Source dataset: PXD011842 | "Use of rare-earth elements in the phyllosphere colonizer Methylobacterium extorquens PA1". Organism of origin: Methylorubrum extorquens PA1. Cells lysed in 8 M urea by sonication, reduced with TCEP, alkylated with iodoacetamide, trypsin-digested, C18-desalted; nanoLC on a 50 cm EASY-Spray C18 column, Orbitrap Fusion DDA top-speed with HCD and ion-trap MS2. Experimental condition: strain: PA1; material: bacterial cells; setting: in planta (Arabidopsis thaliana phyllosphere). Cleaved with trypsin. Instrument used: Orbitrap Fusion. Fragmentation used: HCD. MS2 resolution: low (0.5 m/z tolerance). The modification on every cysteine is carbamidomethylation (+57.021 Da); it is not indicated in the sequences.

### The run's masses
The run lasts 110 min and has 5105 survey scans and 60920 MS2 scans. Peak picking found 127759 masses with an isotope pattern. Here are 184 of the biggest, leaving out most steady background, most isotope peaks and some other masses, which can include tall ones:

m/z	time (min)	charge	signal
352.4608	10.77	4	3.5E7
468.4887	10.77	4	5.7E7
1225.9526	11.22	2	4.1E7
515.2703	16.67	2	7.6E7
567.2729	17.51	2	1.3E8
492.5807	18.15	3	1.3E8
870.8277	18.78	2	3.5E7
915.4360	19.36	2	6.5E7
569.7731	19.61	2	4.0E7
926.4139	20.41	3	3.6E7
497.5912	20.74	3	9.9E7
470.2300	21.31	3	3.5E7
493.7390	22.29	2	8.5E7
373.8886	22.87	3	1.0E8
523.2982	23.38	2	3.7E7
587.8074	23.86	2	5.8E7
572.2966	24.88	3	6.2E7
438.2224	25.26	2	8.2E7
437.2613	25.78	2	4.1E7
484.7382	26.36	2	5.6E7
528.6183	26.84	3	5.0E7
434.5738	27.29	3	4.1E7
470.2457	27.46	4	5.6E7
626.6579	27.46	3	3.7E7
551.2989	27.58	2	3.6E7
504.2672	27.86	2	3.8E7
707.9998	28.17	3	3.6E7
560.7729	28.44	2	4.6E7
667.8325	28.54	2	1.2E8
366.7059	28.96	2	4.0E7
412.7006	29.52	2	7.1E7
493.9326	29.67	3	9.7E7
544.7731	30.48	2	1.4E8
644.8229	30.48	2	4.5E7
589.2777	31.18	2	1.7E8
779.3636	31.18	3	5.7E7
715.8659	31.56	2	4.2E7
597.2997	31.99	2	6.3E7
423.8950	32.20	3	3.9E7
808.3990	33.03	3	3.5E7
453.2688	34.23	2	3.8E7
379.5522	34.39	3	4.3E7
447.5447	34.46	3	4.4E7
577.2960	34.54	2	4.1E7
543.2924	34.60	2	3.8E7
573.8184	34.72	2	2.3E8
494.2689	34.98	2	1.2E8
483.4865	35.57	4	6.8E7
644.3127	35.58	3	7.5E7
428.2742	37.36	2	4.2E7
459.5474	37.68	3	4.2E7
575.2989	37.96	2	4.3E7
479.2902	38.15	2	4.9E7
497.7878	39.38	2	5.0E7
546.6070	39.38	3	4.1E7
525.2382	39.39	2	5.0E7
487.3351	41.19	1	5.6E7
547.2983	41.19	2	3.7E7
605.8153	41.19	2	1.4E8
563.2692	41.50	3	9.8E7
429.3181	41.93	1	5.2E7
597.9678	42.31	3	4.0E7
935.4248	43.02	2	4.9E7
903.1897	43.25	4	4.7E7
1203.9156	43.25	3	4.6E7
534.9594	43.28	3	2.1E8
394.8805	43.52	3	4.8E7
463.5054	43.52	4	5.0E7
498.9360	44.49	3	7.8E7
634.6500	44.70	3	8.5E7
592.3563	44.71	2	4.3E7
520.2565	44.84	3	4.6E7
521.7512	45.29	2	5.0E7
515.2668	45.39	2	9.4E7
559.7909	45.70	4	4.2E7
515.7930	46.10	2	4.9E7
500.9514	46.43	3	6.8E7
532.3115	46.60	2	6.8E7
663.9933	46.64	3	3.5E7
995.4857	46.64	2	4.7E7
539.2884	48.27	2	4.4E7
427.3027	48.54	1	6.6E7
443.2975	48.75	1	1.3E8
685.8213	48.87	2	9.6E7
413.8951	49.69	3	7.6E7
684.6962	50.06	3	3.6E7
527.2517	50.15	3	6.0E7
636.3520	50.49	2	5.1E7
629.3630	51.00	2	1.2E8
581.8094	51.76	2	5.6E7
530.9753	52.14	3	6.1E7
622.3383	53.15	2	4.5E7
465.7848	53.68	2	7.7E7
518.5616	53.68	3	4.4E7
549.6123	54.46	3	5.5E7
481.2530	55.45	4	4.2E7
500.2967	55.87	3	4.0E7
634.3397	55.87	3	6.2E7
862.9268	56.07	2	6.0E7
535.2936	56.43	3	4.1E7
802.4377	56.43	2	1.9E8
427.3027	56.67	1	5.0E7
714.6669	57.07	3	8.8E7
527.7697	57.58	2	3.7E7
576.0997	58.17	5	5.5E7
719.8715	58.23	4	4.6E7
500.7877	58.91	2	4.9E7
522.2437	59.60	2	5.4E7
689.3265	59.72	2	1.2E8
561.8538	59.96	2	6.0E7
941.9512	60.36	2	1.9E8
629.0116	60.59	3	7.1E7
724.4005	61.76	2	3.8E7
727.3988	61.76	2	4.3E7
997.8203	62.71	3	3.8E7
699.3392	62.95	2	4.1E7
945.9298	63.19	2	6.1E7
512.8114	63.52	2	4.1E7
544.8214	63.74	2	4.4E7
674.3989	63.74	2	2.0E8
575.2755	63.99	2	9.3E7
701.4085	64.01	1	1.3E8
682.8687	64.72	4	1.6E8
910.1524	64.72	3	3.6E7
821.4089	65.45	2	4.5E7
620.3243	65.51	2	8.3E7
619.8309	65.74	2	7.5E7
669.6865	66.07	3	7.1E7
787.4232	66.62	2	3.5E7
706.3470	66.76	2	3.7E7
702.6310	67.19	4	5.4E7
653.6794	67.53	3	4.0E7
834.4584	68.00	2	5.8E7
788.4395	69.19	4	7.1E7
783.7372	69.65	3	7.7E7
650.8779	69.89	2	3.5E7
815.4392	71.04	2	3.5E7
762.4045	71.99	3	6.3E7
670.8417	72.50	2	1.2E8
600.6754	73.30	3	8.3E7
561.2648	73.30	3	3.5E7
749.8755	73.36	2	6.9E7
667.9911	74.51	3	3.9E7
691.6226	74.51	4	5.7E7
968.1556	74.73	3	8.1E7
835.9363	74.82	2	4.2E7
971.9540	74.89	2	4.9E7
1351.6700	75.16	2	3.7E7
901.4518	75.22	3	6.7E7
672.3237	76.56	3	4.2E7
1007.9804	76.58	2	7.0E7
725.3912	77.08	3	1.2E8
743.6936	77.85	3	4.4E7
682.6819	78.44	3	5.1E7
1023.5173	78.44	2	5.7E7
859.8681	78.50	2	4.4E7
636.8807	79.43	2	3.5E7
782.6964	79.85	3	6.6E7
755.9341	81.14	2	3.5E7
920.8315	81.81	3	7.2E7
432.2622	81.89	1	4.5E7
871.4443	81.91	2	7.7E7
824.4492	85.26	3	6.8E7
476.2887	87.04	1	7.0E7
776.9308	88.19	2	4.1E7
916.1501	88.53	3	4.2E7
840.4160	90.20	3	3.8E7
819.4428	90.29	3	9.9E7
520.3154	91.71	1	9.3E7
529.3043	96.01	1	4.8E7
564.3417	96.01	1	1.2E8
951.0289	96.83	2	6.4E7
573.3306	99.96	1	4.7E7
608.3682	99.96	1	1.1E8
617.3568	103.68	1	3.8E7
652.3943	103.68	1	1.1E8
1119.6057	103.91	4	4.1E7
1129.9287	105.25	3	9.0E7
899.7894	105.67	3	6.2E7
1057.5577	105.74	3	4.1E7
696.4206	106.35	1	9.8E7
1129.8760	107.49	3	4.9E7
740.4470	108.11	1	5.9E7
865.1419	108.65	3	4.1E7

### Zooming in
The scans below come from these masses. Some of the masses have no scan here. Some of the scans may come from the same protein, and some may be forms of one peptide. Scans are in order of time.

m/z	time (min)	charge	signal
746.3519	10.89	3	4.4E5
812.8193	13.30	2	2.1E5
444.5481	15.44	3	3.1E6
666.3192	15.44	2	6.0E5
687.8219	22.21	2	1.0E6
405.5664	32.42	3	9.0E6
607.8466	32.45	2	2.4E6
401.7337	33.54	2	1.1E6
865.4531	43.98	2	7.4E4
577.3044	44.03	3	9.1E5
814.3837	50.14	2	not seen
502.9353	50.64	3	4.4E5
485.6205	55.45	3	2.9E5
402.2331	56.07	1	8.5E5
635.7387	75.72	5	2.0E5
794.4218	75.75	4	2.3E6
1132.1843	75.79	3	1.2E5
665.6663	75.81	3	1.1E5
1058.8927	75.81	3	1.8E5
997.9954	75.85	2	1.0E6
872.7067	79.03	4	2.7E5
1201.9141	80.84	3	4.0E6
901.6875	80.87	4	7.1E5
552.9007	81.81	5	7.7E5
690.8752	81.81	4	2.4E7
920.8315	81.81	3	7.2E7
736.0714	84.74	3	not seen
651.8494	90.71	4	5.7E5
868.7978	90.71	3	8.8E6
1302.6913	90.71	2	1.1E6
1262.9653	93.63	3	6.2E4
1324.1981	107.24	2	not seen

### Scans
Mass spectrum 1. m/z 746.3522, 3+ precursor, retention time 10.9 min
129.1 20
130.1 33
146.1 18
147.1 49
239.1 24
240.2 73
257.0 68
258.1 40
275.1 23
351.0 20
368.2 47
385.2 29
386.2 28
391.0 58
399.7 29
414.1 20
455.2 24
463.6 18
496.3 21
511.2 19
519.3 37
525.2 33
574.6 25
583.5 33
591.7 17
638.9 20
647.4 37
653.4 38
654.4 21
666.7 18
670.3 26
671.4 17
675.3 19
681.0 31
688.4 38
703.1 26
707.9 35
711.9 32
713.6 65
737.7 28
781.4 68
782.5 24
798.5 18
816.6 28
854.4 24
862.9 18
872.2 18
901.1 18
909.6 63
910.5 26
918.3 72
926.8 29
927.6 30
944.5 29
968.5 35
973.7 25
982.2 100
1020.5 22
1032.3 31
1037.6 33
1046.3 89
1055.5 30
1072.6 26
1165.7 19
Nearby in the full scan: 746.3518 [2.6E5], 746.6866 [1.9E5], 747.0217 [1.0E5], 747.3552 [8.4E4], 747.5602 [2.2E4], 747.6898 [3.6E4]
Sequence: unknown

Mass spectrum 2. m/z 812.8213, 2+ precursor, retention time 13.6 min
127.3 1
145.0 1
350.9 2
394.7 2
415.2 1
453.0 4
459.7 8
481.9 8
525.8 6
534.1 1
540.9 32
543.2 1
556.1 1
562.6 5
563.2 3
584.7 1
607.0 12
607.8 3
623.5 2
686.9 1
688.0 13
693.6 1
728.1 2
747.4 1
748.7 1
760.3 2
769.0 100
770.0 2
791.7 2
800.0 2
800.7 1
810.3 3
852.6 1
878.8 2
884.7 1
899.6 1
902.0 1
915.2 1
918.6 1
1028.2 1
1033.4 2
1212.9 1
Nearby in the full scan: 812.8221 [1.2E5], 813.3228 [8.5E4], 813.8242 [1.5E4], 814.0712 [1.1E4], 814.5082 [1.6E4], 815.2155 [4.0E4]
Sequence: unassigned

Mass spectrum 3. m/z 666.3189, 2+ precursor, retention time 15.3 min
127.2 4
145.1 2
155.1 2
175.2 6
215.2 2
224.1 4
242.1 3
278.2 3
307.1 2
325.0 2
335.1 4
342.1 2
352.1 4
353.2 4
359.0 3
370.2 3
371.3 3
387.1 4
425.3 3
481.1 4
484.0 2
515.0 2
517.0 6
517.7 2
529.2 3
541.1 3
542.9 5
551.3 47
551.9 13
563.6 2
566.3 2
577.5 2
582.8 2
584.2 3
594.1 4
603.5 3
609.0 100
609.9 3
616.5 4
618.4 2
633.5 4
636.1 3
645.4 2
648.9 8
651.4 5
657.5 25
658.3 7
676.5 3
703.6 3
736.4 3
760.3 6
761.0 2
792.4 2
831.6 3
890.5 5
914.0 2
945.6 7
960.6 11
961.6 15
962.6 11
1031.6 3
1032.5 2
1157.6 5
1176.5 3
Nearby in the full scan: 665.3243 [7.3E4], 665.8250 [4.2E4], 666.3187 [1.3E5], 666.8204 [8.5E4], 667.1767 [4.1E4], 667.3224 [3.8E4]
Sequence: DDRNAGSSSPIGR, 0.99
From: TFIIS helical bundle-like domain containing protein (BK022_05250, A0A1S1P393, Methylorubrum extorquens)
Fragment assignments:
y1	175.2
y2-NH3	215.2
b3-NH3	370.2
b3	387.1
y4-NH3	425.3
y12^2	609.0
y6	616.5
parent-H2O^2	657.5
y9	831.6
b9	890.5
y10	945.6
b12	1157.6

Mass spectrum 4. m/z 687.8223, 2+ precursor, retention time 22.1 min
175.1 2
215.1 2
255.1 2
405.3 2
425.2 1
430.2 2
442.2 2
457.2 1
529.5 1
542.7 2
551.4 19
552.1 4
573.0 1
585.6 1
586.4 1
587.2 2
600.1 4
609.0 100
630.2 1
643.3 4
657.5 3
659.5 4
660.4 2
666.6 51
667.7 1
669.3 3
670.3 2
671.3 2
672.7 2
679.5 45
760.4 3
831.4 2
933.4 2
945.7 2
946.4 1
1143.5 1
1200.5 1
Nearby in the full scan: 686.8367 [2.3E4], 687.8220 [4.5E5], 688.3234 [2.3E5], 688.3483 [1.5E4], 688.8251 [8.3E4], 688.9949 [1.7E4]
Relative to scan 3, this peptide measures about 43.01 Da heavier. The peaks in common include that scan's y1, y10 and y12^2. Shifted by that mass: scan 3's b12 to 1200.5.
Sequence: (carb)-DDRNAGSSSPIGR, 0.80
From: TFIIS helical bundle-like domain containing protein (BK022_05250, A0A1S1P393, Methylorubrum extorquens), if the peptide is right
Fragment assignments:
y1	175.1
y4	442.2
y11^2	551.4
y12^2	609.0
y8	760.4
y10	945.7
b11	1143.5
b12	1200.5

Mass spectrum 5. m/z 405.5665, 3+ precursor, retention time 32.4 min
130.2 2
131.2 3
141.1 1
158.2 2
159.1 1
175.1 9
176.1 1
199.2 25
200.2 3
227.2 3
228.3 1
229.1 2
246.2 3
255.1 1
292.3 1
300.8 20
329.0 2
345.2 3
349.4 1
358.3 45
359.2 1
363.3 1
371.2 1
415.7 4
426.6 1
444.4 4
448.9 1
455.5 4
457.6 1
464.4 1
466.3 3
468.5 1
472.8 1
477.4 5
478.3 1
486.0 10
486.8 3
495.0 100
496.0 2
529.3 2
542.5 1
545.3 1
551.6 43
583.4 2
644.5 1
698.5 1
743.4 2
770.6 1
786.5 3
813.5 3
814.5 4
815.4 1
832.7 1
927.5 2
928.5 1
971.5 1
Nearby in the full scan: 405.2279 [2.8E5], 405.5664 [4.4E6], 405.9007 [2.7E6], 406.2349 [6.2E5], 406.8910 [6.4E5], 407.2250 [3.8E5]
Sequence: LLGTDDRVVAR, 0.99
From: TFIIS helical bundle-like domain containing protein (BK022_05250, A0A1S1P393, Methylorubrum extorquens)
Fragment assignments:
y1-NH3	158.2
y1	175.1
a2	199.2
b2	227.2
y2	246.2
y5^2	300.8
y3	345.2
y6^2	358.3
y7^2	415.7
y4	444.4
y8^2	466.3
y9^2	495.0
y10^2	551.6

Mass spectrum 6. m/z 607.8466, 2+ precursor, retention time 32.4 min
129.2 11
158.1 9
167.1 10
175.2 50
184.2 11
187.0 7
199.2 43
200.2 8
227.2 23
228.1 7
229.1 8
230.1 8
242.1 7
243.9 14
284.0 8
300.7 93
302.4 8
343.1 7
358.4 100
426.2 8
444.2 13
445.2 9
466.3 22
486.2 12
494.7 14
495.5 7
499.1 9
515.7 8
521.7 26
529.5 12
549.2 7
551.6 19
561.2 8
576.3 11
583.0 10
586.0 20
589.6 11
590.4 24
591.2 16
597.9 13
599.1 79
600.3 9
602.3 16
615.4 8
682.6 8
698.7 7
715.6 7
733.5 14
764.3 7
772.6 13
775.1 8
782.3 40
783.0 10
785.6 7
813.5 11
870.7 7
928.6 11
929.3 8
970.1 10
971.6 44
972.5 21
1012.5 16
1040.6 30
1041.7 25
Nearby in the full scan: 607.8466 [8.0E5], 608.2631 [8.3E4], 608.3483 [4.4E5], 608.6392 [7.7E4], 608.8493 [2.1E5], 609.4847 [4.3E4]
The same neutral mass as scan 5, in a different charge state and at about the same time. Recurring here: scan 5's b2, y1, y4, y5^2, y6^2, y8^2, y9^2 and y10^2.
Sequence: LLGTDDRVVAR, 0.99
From: TFIIS helical bundle-like domain containing protein (BK022_05250, A0A1S1P393, Methylorubrum extorquens)
Fragment assignments:
y1-NH3	158.1
y1	175.2
a2	199.2
b2	227.2
y2-NH3	229.1
b3	284.0
y5^2	300.7
y6^2	358.4
y4-H2O	426.2
y4	444.2
y8^2	466.3
y9^2	494.7
y10^2	551.6
parent-H2O^2	599.1
b6	615.4
y6	715.6
b8	870.7
b10	1040.6

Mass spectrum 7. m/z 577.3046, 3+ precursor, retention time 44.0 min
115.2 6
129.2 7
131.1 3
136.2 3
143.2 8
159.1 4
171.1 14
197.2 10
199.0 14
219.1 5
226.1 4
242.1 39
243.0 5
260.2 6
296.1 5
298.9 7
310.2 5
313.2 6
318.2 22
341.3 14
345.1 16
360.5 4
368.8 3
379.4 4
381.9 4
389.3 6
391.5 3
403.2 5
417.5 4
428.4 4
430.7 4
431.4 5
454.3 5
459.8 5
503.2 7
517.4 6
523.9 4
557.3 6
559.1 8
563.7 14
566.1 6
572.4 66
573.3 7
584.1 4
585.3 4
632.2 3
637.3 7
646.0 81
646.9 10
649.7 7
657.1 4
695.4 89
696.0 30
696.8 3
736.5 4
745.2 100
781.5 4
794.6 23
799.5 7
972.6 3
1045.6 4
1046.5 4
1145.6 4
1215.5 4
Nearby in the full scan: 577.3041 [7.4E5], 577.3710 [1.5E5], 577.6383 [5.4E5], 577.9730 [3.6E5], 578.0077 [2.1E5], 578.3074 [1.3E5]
Sequence: AAVVVFPGSNRDGDVAR, 0.99
From: Phosphoribosylformylglycinamidine synthase subunit PurQ (purQ, A0A1S1P3A1, Methylorubrum extorquens)
Fragment assignments:
b2	143.2
b4^2	171.1
b3	242.1
b4	341.3
y3	345.1
y5	517.4
y10^2	523.9
y11-H2O^2 or y11-NH3^2	563.7
y11^2	572.4
y6	632.2
y12^2	646.0
y13^2	695.4
y14^2	745.2
y15^2	794.6

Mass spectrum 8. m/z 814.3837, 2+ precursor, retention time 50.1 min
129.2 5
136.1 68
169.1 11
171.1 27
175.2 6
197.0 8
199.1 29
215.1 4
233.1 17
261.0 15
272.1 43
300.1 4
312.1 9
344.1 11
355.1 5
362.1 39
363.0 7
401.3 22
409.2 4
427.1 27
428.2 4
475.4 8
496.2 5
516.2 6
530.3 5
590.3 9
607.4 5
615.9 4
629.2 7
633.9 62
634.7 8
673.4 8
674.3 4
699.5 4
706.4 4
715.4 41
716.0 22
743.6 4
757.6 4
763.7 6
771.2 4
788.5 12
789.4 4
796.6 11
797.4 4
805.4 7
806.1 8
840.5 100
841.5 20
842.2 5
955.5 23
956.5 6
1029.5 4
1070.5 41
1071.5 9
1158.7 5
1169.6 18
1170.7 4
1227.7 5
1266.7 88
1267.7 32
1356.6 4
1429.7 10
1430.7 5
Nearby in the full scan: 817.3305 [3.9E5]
Sequence: TPYPVDDPNIDEPR, 0.99
From: Uncharacterized protein (KEC54_04410, A0A1P8QK80, Methylorubrum extorquens)
Fragment assignments:
immonium Y	136.1
a2	171.1
y1	175.2
b2	199.1
y2	272.1
b3-H2O	344.1
b3	362.1
b3+i	363.0
y3	401.3
y4	516.2
a5	530.3
y5	629.2
y11^2	633.9
b6	673.4
b6+i	674.3
y12-H2O^2	706.4
y12^2	715.4
y6	743.6
b7	788.5
b7+i	789.4
parent-H2O^2	805.4
y7	840.5
y7+i	841.5
y8	955.5
y8+i	956.5
y9	1070.5
y9+i	1071.5
y10	1169.6
y10+i	1170.7
b11	1227.7
y11	1266.7
y11+i	1267.7
b12	1356.6
y12	1429.7
y12+i	1430.7

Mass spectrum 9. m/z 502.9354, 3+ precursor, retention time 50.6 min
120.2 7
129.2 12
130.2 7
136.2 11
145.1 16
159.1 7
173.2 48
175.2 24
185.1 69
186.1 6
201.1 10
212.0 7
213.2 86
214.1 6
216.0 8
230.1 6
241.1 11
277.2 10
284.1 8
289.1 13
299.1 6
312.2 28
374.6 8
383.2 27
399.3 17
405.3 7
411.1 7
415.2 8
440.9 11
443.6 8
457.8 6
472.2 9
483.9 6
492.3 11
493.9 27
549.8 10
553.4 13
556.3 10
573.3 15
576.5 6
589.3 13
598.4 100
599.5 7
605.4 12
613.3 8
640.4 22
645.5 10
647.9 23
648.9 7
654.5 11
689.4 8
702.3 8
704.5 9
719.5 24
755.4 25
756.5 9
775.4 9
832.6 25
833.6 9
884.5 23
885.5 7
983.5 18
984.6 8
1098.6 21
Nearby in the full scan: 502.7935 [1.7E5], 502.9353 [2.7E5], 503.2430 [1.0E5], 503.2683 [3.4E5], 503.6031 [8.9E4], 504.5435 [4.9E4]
Sequence: VIVPDVEDSGLAHR, 0.99
From: Putative sensor histidine kinase with multiple PAS and GAF domains (Modular protein) (TK0001_4745, A0A2N9AVQ9, Methylorubrum extorquens)
Fragment assignments:
y1	175.2
a2	185.1
b2	213.2
y5^2	277.2
y3	383.2
y9^2	492.3
y10^2	549.8
y5	553.4
b12-H2O^2 or y11-H2O^2	589.3
y11^2 or b12^2	598.4
b6-H2O	605.4
y6	640.4
y12^2	647.9
y13^2	704.5
y7	755.4
y7+i	756.5
y8	884.5
y8+i	885.5
y9	983.5
y9+i	984.6
y10	1098.6

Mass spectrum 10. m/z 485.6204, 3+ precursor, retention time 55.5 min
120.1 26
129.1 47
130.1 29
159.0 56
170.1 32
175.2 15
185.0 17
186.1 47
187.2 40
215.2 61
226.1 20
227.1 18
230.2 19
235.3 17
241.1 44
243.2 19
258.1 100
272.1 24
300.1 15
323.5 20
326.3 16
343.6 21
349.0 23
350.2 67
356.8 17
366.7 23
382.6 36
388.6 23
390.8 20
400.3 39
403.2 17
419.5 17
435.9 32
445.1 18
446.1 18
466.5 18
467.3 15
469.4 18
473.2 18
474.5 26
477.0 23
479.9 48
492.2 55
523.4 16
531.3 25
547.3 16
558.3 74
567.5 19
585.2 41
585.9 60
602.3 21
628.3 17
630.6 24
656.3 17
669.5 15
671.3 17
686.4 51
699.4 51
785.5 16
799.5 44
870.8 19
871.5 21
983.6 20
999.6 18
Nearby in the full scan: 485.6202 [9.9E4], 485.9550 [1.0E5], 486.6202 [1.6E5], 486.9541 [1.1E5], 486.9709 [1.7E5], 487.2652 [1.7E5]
Sequence: WVSVLALQSAKPR, 0.99
From: Putative sensor histidine kinase with multiple PAS and GAF domains (Modular protein) (TK0001_4745, A0A2N9AVQ9, Methylorubrum extorquens)
Fragment assignments:
immonium W	159.0
y1	175.2
a2	258.1
y2	272.1
y6^2	343.6
y3	400.3
y8^2	435.9
parent-H2O^3	479.9
y9^2	492.2
y5	558.3
y11^2 or b5	585.2
b6	656.3
y6	686.4
y7	799.5
y9	983.6

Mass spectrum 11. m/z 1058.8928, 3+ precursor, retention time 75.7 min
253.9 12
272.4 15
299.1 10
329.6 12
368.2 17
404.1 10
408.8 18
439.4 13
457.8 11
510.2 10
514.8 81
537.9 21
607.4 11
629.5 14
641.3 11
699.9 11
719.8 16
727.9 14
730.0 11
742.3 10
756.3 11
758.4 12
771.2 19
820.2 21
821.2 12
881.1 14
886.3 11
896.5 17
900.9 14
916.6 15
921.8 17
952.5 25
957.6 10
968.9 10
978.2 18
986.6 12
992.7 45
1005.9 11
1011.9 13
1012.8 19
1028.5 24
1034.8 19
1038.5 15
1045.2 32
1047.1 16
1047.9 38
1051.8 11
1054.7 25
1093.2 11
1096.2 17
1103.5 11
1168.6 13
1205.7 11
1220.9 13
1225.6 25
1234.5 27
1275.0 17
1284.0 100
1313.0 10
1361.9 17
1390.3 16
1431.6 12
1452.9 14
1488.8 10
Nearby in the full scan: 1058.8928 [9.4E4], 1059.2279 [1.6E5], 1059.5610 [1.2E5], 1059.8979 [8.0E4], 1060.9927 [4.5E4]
Sequence: AAGPVGGVVGGAVGAATGTVGGVLGVDPDARREER, 0.90
From: Carboxylesterase (KEC54_12470, A0A1P8QUP8, Methylorubrum extorquens)
Fragment assignments:
a5	368.2
y6^2	408.8
b7	510.2
y8^2	514.8
y19^2 or b13	992.7
y8	1028.5
y25^2	1205.7
y26^2	1234.5
y27^2	1284.0
y29^2	1361.9
y30^2	1390.3

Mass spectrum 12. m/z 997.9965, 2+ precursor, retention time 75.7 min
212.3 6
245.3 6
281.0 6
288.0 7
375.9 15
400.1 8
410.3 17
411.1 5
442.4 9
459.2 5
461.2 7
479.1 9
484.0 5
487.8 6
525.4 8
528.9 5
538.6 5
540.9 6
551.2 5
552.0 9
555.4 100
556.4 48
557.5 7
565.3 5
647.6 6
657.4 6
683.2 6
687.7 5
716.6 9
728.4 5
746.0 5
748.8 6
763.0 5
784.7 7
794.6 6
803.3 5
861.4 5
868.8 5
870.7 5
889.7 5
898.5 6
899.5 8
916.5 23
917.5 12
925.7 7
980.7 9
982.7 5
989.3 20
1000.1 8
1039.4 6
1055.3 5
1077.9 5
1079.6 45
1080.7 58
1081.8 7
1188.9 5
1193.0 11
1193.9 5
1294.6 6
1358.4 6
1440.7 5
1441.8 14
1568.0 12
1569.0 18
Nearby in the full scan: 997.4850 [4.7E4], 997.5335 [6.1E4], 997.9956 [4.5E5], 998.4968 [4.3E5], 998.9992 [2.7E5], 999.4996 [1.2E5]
Sequence: GPGSEPDYLPGGPTDPGIRL, 0.99
From: Uncharacterized protein (KEC54_04410, A0A1P8QK80, Methylorubrum extorquens)
Fragment assignments:
b3	212.3
b5-H2O	410.3
b6	525.4
y5	555.4
y5+i	556.4
y15^2	784.7
b8	803.3
y8	868.8
b9-NH3	899.5
b9	916.5
b9+i	917.5
y9	925.7
y10	982.7
parent-H2O^2	989.3
y11	1079.6
y12	1193.0
y12+i	1193.9
b15	1440.7
y15	1568.0

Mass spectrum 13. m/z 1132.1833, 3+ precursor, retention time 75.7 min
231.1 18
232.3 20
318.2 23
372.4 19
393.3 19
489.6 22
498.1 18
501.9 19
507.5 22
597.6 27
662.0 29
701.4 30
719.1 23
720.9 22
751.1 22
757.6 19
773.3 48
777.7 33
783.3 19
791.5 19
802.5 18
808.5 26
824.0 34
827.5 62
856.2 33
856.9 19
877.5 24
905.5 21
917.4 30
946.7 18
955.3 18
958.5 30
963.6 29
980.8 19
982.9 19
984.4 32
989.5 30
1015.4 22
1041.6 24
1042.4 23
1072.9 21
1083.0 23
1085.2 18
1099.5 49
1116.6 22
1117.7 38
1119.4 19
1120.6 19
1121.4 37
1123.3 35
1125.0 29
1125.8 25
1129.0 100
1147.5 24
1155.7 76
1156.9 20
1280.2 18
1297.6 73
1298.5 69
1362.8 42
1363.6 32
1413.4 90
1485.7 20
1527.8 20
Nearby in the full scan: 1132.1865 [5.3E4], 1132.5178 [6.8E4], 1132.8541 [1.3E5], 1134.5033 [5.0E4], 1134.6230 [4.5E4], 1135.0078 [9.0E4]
Sequence: FTSAYTEGQVIDVCVAHGEGNYFADSETIGR with an M+1 precursor, 0.30; else FTSAYTEGQVIDVCVAHGEGN(deam)YFADSETIGR, 0.20
From: Phosphoribosylformylglycinamidine synthase subunit PurQ (purQ, A0A1S1P3A1, Methylorubrum extorquens), if the peptide is right
Fragment assignments, assuming the first:
b2-H2O	231.1
y2	232.3
b3-H2O	318.2
y18^3 or y6	662.0
y19^2	1041.6
y30^3	1083.0
y21^2	1155.7
y24^2	1297.6

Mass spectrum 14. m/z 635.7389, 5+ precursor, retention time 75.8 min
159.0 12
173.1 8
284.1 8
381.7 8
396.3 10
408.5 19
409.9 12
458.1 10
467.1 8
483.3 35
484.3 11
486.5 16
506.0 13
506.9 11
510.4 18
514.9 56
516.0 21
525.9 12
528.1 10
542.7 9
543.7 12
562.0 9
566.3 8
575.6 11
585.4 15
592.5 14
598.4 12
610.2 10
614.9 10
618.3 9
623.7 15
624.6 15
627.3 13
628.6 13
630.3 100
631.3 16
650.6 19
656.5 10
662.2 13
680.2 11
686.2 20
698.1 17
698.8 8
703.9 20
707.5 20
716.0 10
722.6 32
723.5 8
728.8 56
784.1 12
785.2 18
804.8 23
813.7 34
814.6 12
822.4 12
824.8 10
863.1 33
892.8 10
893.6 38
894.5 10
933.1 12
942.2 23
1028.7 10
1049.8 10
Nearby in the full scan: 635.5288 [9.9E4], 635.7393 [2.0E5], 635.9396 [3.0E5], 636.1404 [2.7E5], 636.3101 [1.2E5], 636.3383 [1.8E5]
Sequence: AAGPVGGVVGGAVGAATGTVGGVLGVDPDARREER, 0.90
From: Carboxylesterase (KEC54_12470, A0A1P8QUP8, Methylorubrum extorquens)
Fragment assignments:
b5	396.3
b7	510.4
y8^2	514.9
y18^3	628.6
y11^2	650.6
y22^3	728.8
y14^2 or y24^3	785.2
y15^2	813.7
b11	822.4
y16^2	863.1
b12	893.6
b12+i	894.5
y18^2	942.2
b14	1049.8

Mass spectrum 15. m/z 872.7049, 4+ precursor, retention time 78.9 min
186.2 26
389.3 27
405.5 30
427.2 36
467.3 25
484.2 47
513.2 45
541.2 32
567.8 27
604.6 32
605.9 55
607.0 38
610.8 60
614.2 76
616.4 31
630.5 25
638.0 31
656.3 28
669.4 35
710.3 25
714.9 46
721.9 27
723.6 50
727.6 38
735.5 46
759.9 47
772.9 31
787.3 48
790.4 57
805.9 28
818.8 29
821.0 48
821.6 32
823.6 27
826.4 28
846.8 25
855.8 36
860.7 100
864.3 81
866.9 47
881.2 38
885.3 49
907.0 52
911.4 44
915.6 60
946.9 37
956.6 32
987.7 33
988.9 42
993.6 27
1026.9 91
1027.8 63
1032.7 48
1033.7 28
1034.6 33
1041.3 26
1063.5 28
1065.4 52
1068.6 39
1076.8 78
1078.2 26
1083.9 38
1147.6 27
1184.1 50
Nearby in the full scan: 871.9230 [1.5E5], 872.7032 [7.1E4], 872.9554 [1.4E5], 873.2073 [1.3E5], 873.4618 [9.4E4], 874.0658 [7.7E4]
Sequence: GVEDGNRAAGPVGGVVGGAVGAATGTVGGVLGVDPDARR, 0.45
From: Carboxylesterase (KEC54_12470, A0A1P8QUP8, Methylorubrum extorquens), if the peptide is right
Fragment assignments:
y5	614.2
y13^2	656.3
b7-H2O	710.3
b20^2	860.7
y8 or y19^2	885.3
y23^2	1026.9
y24^2	1076.8

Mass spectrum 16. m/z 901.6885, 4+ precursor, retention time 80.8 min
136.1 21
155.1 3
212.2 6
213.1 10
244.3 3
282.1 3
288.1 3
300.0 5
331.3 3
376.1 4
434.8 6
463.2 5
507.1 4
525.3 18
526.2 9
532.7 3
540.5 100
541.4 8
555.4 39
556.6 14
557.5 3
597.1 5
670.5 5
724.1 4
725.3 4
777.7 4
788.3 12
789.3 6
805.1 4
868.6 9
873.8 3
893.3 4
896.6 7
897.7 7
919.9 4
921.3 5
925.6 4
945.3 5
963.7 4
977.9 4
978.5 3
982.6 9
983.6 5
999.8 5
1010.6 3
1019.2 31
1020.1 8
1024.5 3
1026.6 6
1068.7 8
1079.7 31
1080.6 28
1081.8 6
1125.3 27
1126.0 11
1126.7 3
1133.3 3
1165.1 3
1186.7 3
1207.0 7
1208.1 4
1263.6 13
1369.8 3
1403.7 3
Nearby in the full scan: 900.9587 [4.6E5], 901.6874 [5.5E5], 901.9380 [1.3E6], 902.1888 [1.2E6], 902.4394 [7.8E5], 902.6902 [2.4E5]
Relative to scan 12, this peptide measures about 1608.75 Da heavier. Shared peaks include that scan's y5, y8, y9, y10 and y11.
Sequence: TPYPVDDPNIDEPRGPGSEPDYLPGGPTDPGIRL, 0.90
From: Uncharacterized protein (KEC54_04410, A0A1P8QK80, Methylorubrum extorquens)
Fragment assignments:
immonium Y	136.1
y8^2	434.8
y11^2	540.5
y5	555.4
y5+i	556.6
y12^2	597.1
y6	670.5
b7	788.3
b7+i	789.3
y8	868.6
y9	925.6
y10	982.6
y10+i	983.6
b19^2	1019.2
y11	1079.7
b21^2	1125.3

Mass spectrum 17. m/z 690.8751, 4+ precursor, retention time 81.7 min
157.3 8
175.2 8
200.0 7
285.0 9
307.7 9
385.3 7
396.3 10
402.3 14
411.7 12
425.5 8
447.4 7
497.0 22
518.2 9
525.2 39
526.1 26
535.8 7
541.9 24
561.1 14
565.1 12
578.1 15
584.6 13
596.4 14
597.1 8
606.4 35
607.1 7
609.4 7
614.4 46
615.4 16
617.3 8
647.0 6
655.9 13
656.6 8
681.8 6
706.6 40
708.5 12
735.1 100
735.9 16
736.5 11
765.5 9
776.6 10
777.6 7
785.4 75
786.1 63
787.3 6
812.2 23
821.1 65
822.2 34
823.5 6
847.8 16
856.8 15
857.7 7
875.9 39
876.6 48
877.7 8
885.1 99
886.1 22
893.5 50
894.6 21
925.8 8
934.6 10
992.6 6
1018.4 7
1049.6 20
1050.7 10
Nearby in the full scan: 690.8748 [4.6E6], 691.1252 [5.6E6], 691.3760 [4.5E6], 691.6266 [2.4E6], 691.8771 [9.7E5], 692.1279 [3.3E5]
Relative to scan 14, this peptide measures about 414.19 Da lighter. Recurring here: scan 14's b5, b12 and b14. Moved by the same mass, divided by the ion's charge: that scan's y8^2 to 307.7 (y5^2 here), y15^2 to 606.4 (y12^2 here), y16^2 to 655.9 (y13^2 here), y18^2 to 735.1 (y15^2 here).
Sequence: AAGPVGGVVGGAVGAATGTVGGVLGVDPDARR, 0.99
From: Carboxylesterase (KEC54_12470, A0A1P8QUP8, Methylorubrum extorquens)
Fragment assignments:
y1	175.2
b3	200.0
y5^2	307.7
y3-NH3	385.3
b5	396.3
y3	402.3
b12^2	447.4
y11^2	578.1
b16^2 or y5-H2O	596.4
y12^2	606.4
b8	609.4
y5	614.4
y5+i	615.4
y13^2	655.9
y14^2	706.6
b9	708.5
y15^2	735.1
b10	765.5
y16-H2O^2	776.6
y16^2	785.4
y17^2	821.1
b22-H2O^2	823.5
y18^2	856.8
y19^2	885.1
b12	893.5
b12+i	894.6
y20^2	934.6
b13	992.6
b14	1049.6
b14+i	1050.7

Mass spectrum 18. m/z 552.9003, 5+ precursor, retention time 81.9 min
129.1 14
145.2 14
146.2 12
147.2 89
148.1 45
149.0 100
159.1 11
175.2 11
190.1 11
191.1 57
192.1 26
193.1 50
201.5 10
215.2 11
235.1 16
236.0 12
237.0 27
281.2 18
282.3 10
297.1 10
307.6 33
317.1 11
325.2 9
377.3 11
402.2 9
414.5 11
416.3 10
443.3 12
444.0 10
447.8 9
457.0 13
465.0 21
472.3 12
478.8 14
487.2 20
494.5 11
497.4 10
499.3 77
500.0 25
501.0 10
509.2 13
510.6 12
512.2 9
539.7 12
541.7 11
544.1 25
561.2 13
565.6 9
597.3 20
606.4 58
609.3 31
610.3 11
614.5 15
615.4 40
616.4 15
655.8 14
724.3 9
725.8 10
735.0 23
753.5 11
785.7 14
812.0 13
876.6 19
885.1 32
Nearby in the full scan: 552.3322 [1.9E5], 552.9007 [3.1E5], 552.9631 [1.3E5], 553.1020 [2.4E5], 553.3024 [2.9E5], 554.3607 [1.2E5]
Same neutral mass as scan 17, in a different charge state and at about the same time. The peaks in common include that scan's b8, y1, y3, y5^2, y12^2, y16^2 and y19^2.
Sequence: AAGPVGGVVGGAVGAATGTVGGVLGVDPDARR, 0.90
From: Carboxylesterase (KEC54_12470, A0A1P8QUP8, Methylorubrum extorquens)
Fragment assignments:
b4^2	149.0
y1	175.2
b4	297.1
y5^2	307.6
y3	402.2
y12^2	606.4
b8	609.3
b8+i	610.3
b19^2	725.8
y16^2	785.7
y19^2	885.1

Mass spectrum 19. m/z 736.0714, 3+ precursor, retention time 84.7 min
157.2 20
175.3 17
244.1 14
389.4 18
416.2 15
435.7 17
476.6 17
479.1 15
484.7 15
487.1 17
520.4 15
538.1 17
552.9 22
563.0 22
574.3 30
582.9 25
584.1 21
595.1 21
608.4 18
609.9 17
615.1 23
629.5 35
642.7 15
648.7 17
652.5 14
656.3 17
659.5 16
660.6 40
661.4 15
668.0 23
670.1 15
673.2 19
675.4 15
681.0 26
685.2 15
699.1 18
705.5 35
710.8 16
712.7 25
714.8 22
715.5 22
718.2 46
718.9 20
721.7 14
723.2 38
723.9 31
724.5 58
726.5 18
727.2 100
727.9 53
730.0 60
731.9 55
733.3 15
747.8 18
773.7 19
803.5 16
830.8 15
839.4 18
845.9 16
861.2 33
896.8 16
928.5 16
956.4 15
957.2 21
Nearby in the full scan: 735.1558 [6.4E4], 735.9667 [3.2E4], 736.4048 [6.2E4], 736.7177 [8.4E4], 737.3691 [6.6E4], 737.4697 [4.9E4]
Sequence: SGGDVAPGLRPSLLDPLFAPAR, 0.90
From: ATP-dependent DNA helicase RecG (recG, A0AAX3WGU7, Methylorubrum extorquens)
Fragment assignments:
y1-H2O	157.2
y1	175.3
b5	416.2
b6	487.1
y16^3	574.3
b14^2	660.6
b15^2 or y13-H2O^2	718.2
y13^2	727.2
parent-H2O^3	730.0

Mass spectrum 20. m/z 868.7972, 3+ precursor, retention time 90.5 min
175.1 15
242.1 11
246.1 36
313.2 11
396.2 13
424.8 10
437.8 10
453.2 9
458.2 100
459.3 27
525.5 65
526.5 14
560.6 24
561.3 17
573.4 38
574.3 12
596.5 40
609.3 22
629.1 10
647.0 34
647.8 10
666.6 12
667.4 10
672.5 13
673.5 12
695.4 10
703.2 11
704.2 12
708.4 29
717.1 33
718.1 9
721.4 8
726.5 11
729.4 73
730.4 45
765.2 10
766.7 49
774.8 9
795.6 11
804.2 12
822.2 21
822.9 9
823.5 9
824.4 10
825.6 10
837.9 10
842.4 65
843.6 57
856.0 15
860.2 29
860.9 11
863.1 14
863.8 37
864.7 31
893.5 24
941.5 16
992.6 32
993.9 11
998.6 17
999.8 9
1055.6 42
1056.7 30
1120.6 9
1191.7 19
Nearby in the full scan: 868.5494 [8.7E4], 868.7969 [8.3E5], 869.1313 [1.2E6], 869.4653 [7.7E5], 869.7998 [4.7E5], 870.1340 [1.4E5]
Compared with scan 18, the neutral mass is about 156.10 Da lighter. Shared peaks include scan 18's b8 and y1. Shifted by that mass: scan 18's y3 to 246.1 (y2 here).
Sequence: AAGPVGGVVGGAVGAATGTVGGVLGVDPDAR, 0.99
From: Carboxylesterase (KEC54_12470, A0A1P8QUP8, Methylorubrum extorquens)
Fragment assignments:
y1	175.1
y2	246.1
b5	396.2
b6	453.2
y4	458.2
y4+i	459.3
b14^2	525.5
y5	573.4
y5+i	574.3
b16^2	596.5
b8	609.3
b17^2	647.0
b18-H2O^2	666.6
b9	708.4
b19-H2O^2	717.1
y7	729.4
y7+i	730.4
b20-H2O^2	766.7
b21^2	804.2
b22-H2O^2	823.5
y8	842.4
parent-H2O^3	863.1
b12	893.5
y9	941.5
b13	992.6
y10 or y23^2	998.6
y11	1055.6
y11+i	1056.7
b15	1120.6
b16	1191.7

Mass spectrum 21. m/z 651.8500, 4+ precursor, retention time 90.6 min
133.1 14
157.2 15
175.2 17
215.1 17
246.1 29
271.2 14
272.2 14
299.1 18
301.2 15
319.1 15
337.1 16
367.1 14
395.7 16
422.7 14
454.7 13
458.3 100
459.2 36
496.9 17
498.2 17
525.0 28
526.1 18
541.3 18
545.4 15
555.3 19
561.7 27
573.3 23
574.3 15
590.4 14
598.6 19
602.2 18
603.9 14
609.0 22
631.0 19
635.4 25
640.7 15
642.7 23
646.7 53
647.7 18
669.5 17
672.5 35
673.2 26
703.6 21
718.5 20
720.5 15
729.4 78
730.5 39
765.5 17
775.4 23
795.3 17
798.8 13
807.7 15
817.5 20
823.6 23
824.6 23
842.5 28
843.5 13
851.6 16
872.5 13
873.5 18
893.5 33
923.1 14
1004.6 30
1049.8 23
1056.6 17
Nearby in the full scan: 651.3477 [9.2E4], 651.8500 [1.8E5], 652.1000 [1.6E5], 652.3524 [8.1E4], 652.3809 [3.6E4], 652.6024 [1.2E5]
The same neutral mass as scan 20, at another charge and at about the same time. Recurring here: scan 20's b12, b17^2, y1, y2, y4, y5, y7 and y8.
Sequence: AAGPVGGVVGGAVGAATGTVGGVLGVDPDAR, 0.90
From: Carboxylesterase (KEC54_12470, A0A1P8QUP8, Methylorubrum extorquens)
Fragment assignments:
y1-H2O	157.2
y1	175.2
y2	246.1
y4	458.3
y4+i	459.2
y5-H2O	555.3
y5	573.3
b17^2	646.7
y6	672.5
y7	729.4
y7+i	730.5
b10	765.5
b20^2	775.4
b22-H2O^2	823.6
y8	842.5
y8+i	843.5
b12	893.5
b14	1049.8

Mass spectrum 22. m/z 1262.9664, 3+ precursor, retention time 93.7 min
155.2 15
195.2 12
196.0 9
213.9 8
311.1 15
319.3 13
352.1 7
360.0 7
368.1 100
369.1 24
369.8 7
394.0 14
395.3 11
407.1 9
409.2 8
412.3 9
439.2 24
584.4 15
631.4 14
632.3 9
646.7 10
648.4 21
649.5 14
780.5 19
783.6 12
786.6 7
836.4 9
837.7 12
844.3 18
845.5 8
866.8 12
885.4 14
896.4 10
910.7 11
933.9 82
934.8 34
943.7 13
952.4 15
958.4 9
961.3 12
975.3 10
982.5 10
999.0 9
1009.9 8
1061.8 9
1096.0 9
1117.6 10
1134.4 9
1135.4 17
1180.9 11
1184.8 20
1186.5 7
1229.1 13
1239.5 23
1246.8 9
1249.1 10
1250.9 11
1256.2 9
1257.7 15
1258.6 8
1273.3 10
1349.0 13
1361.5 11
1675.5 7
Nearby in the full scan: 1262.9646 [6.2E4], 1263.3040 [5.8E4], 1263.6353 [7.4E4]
Sequence: EAAGDTVIRELLGTPDAAPLLEEGLDALGIPM(ox)EPPEA, 0.35
Fragment assignments:
b4-H2O	311.1
y7	786.6
a9	885.4
b9-NH3	896.4

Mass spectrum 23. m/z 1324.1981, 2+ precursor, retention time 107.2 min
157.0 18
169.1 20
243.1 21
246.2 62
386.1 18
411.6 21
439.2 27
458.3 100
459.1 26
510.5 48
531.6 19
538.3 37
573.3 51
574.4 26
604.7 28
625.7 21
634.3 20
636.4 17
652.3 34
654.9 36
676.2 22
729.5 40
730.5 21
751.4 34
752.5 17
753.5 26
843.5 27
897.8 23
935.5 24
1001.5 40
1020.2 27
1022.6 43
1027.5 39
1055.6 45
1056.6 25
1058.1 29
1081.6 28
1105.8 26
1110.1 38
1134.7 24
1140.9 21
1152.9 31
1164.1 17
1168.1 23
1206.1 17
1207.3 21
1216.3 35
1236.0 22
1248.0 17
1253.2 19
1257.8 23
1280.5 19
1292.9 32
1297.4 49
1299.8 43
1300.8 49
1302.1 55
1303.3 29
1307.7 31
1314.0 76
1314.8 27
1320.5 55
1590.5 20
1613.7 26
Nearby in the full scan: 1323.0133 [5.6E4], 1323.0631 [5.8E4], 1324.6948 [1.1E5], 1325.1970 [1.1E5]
Sequence: (carb)-AAGPVGGVVGGAVGAATGTVGGVLGVDPDAR, 0.35
From: Carboxylesterase (KEC54_12470, A0A1P8QUP8, Methylorubrum extorquens), if the peptide is right
Fragment assignments:
b2-NH3	169.1
b3	243.1
y2	246.2
b5	439.2
y4	458.3
y4+i	459.1
y5	573.3
b8-H2O	634.3
b8	652.3
y7	729.5
y7+i	730.5
b9	751.4
b9+i	752.5
y11	1055.6
y11+i	1056.6

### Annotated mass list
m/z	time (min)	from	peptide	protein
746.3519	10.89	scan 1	unknown	-
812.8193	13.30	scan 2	unknown	-
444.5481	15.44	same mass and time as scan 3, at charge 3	DDRNAGSSSPIGR	TFIIS helical bundle-like domain containing protein (A0A1S1P393)
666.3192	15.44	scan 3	DDRNAGSSSPIGR	TFIIS helical bundle-like domain containing protein (A0A1S1P393)
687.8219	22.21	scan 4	(carb)-DDRNAGSSSPIGR (uncertain)	TFIIS helical bundle-like domain containing protein (A0A1S1P393), if the peptide is right
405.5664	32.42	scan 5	LLGTDDRVVAR	TFIIS helical bundle-like domain containing protein (A0A1S1P393)
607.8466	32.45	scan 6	LLGTDDRVVAR	TFIIS helical bundle-like domain containing protein (A0A1S1P393)
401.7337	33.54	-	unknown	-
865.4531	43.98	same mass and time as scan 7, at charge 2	AAVVVFPGSNRDGDVAR	purQ
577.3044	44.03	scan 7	AAVVVFPGSNRDGDVAR	purQ
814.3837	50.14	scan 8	TPYPVDDPNIDEPR	Uncharacterized protein (A0A1P8QK80)
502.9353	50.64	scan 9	VIVPDVEDSGLAHR	Putative sensor histidine kinase with multiple PAS and GAF domains (Modular protein) (A0A2N9AVQ9)
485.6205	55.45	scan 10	WVSVLALQSAKPR	Putative sensor histidine kinase with multiple PAS and GAF domains (Modular protein) (A0A2N9AVQ9)
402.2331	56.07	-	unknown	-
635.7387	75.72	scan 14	AAGPVGGVVGGAVGAATGTVGGVLGVDPDARREER	Carboxylesterase (A0A1P8QUP8)
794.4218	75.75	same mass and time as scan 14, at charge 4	AAGPVGGVVGGAVGAATGTVGGVLGVDPDARREER	Carboxylesterase (A0A1P8QUP8)
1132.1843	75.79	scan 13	FTSAYTEGQVIDVCVAHGEGNYFADSETIGR with an M+1 precursor (only a guess)	purQ, if the peptide is right
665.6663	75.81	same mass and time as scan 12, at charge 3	GPGSEPDYLPGGPTDPGIRL	Uncharacterized protein (A0A1P8QK80)
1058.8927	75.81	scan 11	AAGPVGGVVGGAVGAATGTVGGVLGVDPDARREER	Carboxylesterase (A0A1P8QUP8)
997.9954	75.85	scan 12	GPGSEPDYLPGGPTDPGIRL	Uncharacterized protein (A0A1P8QK80)
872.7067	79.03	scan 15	GVEDGNRAAGPVGGVVGGAVGAATGTVGGVLGVDPDARR (only a guess)	Carboxylesterase (A0A1P8QUP8), if the peptide is right
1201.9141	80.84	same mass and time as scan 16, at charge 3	TPYPVDDPNIDEPRGPGSEPDYLPGGPTDPGIRL	Uncharacterized protein (A0A1P8QK80)
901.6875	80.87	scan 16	TPYPVDDPNIDEPRGPGSEPDYLPGGPTDPGIRL	Uncharacterized protein (A0A1P8QK80)
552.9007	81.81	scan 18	AAGPVGGVVGGAVGAATGTVGGVLGVDPDARR	Carboxylesterase (A0A1P8QUP8)
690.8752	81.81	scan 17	AAGPVGGVVGGAVGAATGTVGGVLGVDPDARR	Carboxylesterase (A0A1P8QUP8)
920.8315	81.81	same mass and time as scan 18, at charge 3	AAGPVGGVVGGAVGAATGTVGGVLGVDPDARR	Carboxylesterase (A0A1P8QUP8)
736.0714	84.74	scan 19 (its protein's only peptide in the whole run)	SGGDVAPGLRPSLLDPLFAPAR	recG (rests on one peptide)
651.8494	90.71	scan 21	AAGPVGGVVGGAVGAATGTVGGVLGVDPDAR	Carboxylesterase (A0A1P8QUP8)
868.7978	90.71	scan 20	AAGPVGGVVGGAVGAATGTVGGVLGVDPDAR	Carboxylesterase (A0A1P8QUP8)
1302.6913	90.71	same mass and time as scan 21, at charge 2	AAGPVGGVVGGAVGAATGTVGGVLGVDPDAR	Carboxylesterase (A0A1P8QUP8)
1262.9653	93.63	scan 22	EAAGDTVIRELLGTPDAAPLLEEGLDALGIPM(ox)EPPEA (only a guess)	-
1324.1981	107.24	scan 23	(carb)-AAGPVGGVVGGAVGAATGTVGGVLGVDPDAR (only a guess)	Carboxylesterase (A0A1P8QUP8), if the peptide is right

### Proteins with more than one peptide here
- Scans 3, 5 and 6: 2 peptides of TFIIS helical bundle-like domain containing protein (BK022_05250, A0A1S1P393, Methylorubrum extorquens). These scans cover residues 11-34 of its 42 residues. Scan 4 may belong here too.
- Scans 8, 12 and 16: 3 peptides of Uncharacterized protein (KEC54_04410, A0A1P8QK80, Methylorubrum extorquens). These scans cover residues 40-73 of its 73 residues.
- Scans 9 and 10: 2 peptides of Putative sensor histidine kinase with multiple PAS and GAF domains (Modular protein) (TK0001_4745, A0A2N9AVQ9, Methylorubrum extorquens). These scans cover residues 393-406 and 602-614 of its 833 residues.
- Scans 11, 14, 17, 18, 20 and 21: 3 peptides of Carboxylesterase (KEC54_12470, A0A1P8QUP8, Methylorubrum extorquens). These scans cover residues 40-74 of its 89 residues. Scans 15 and 23 may belong here too.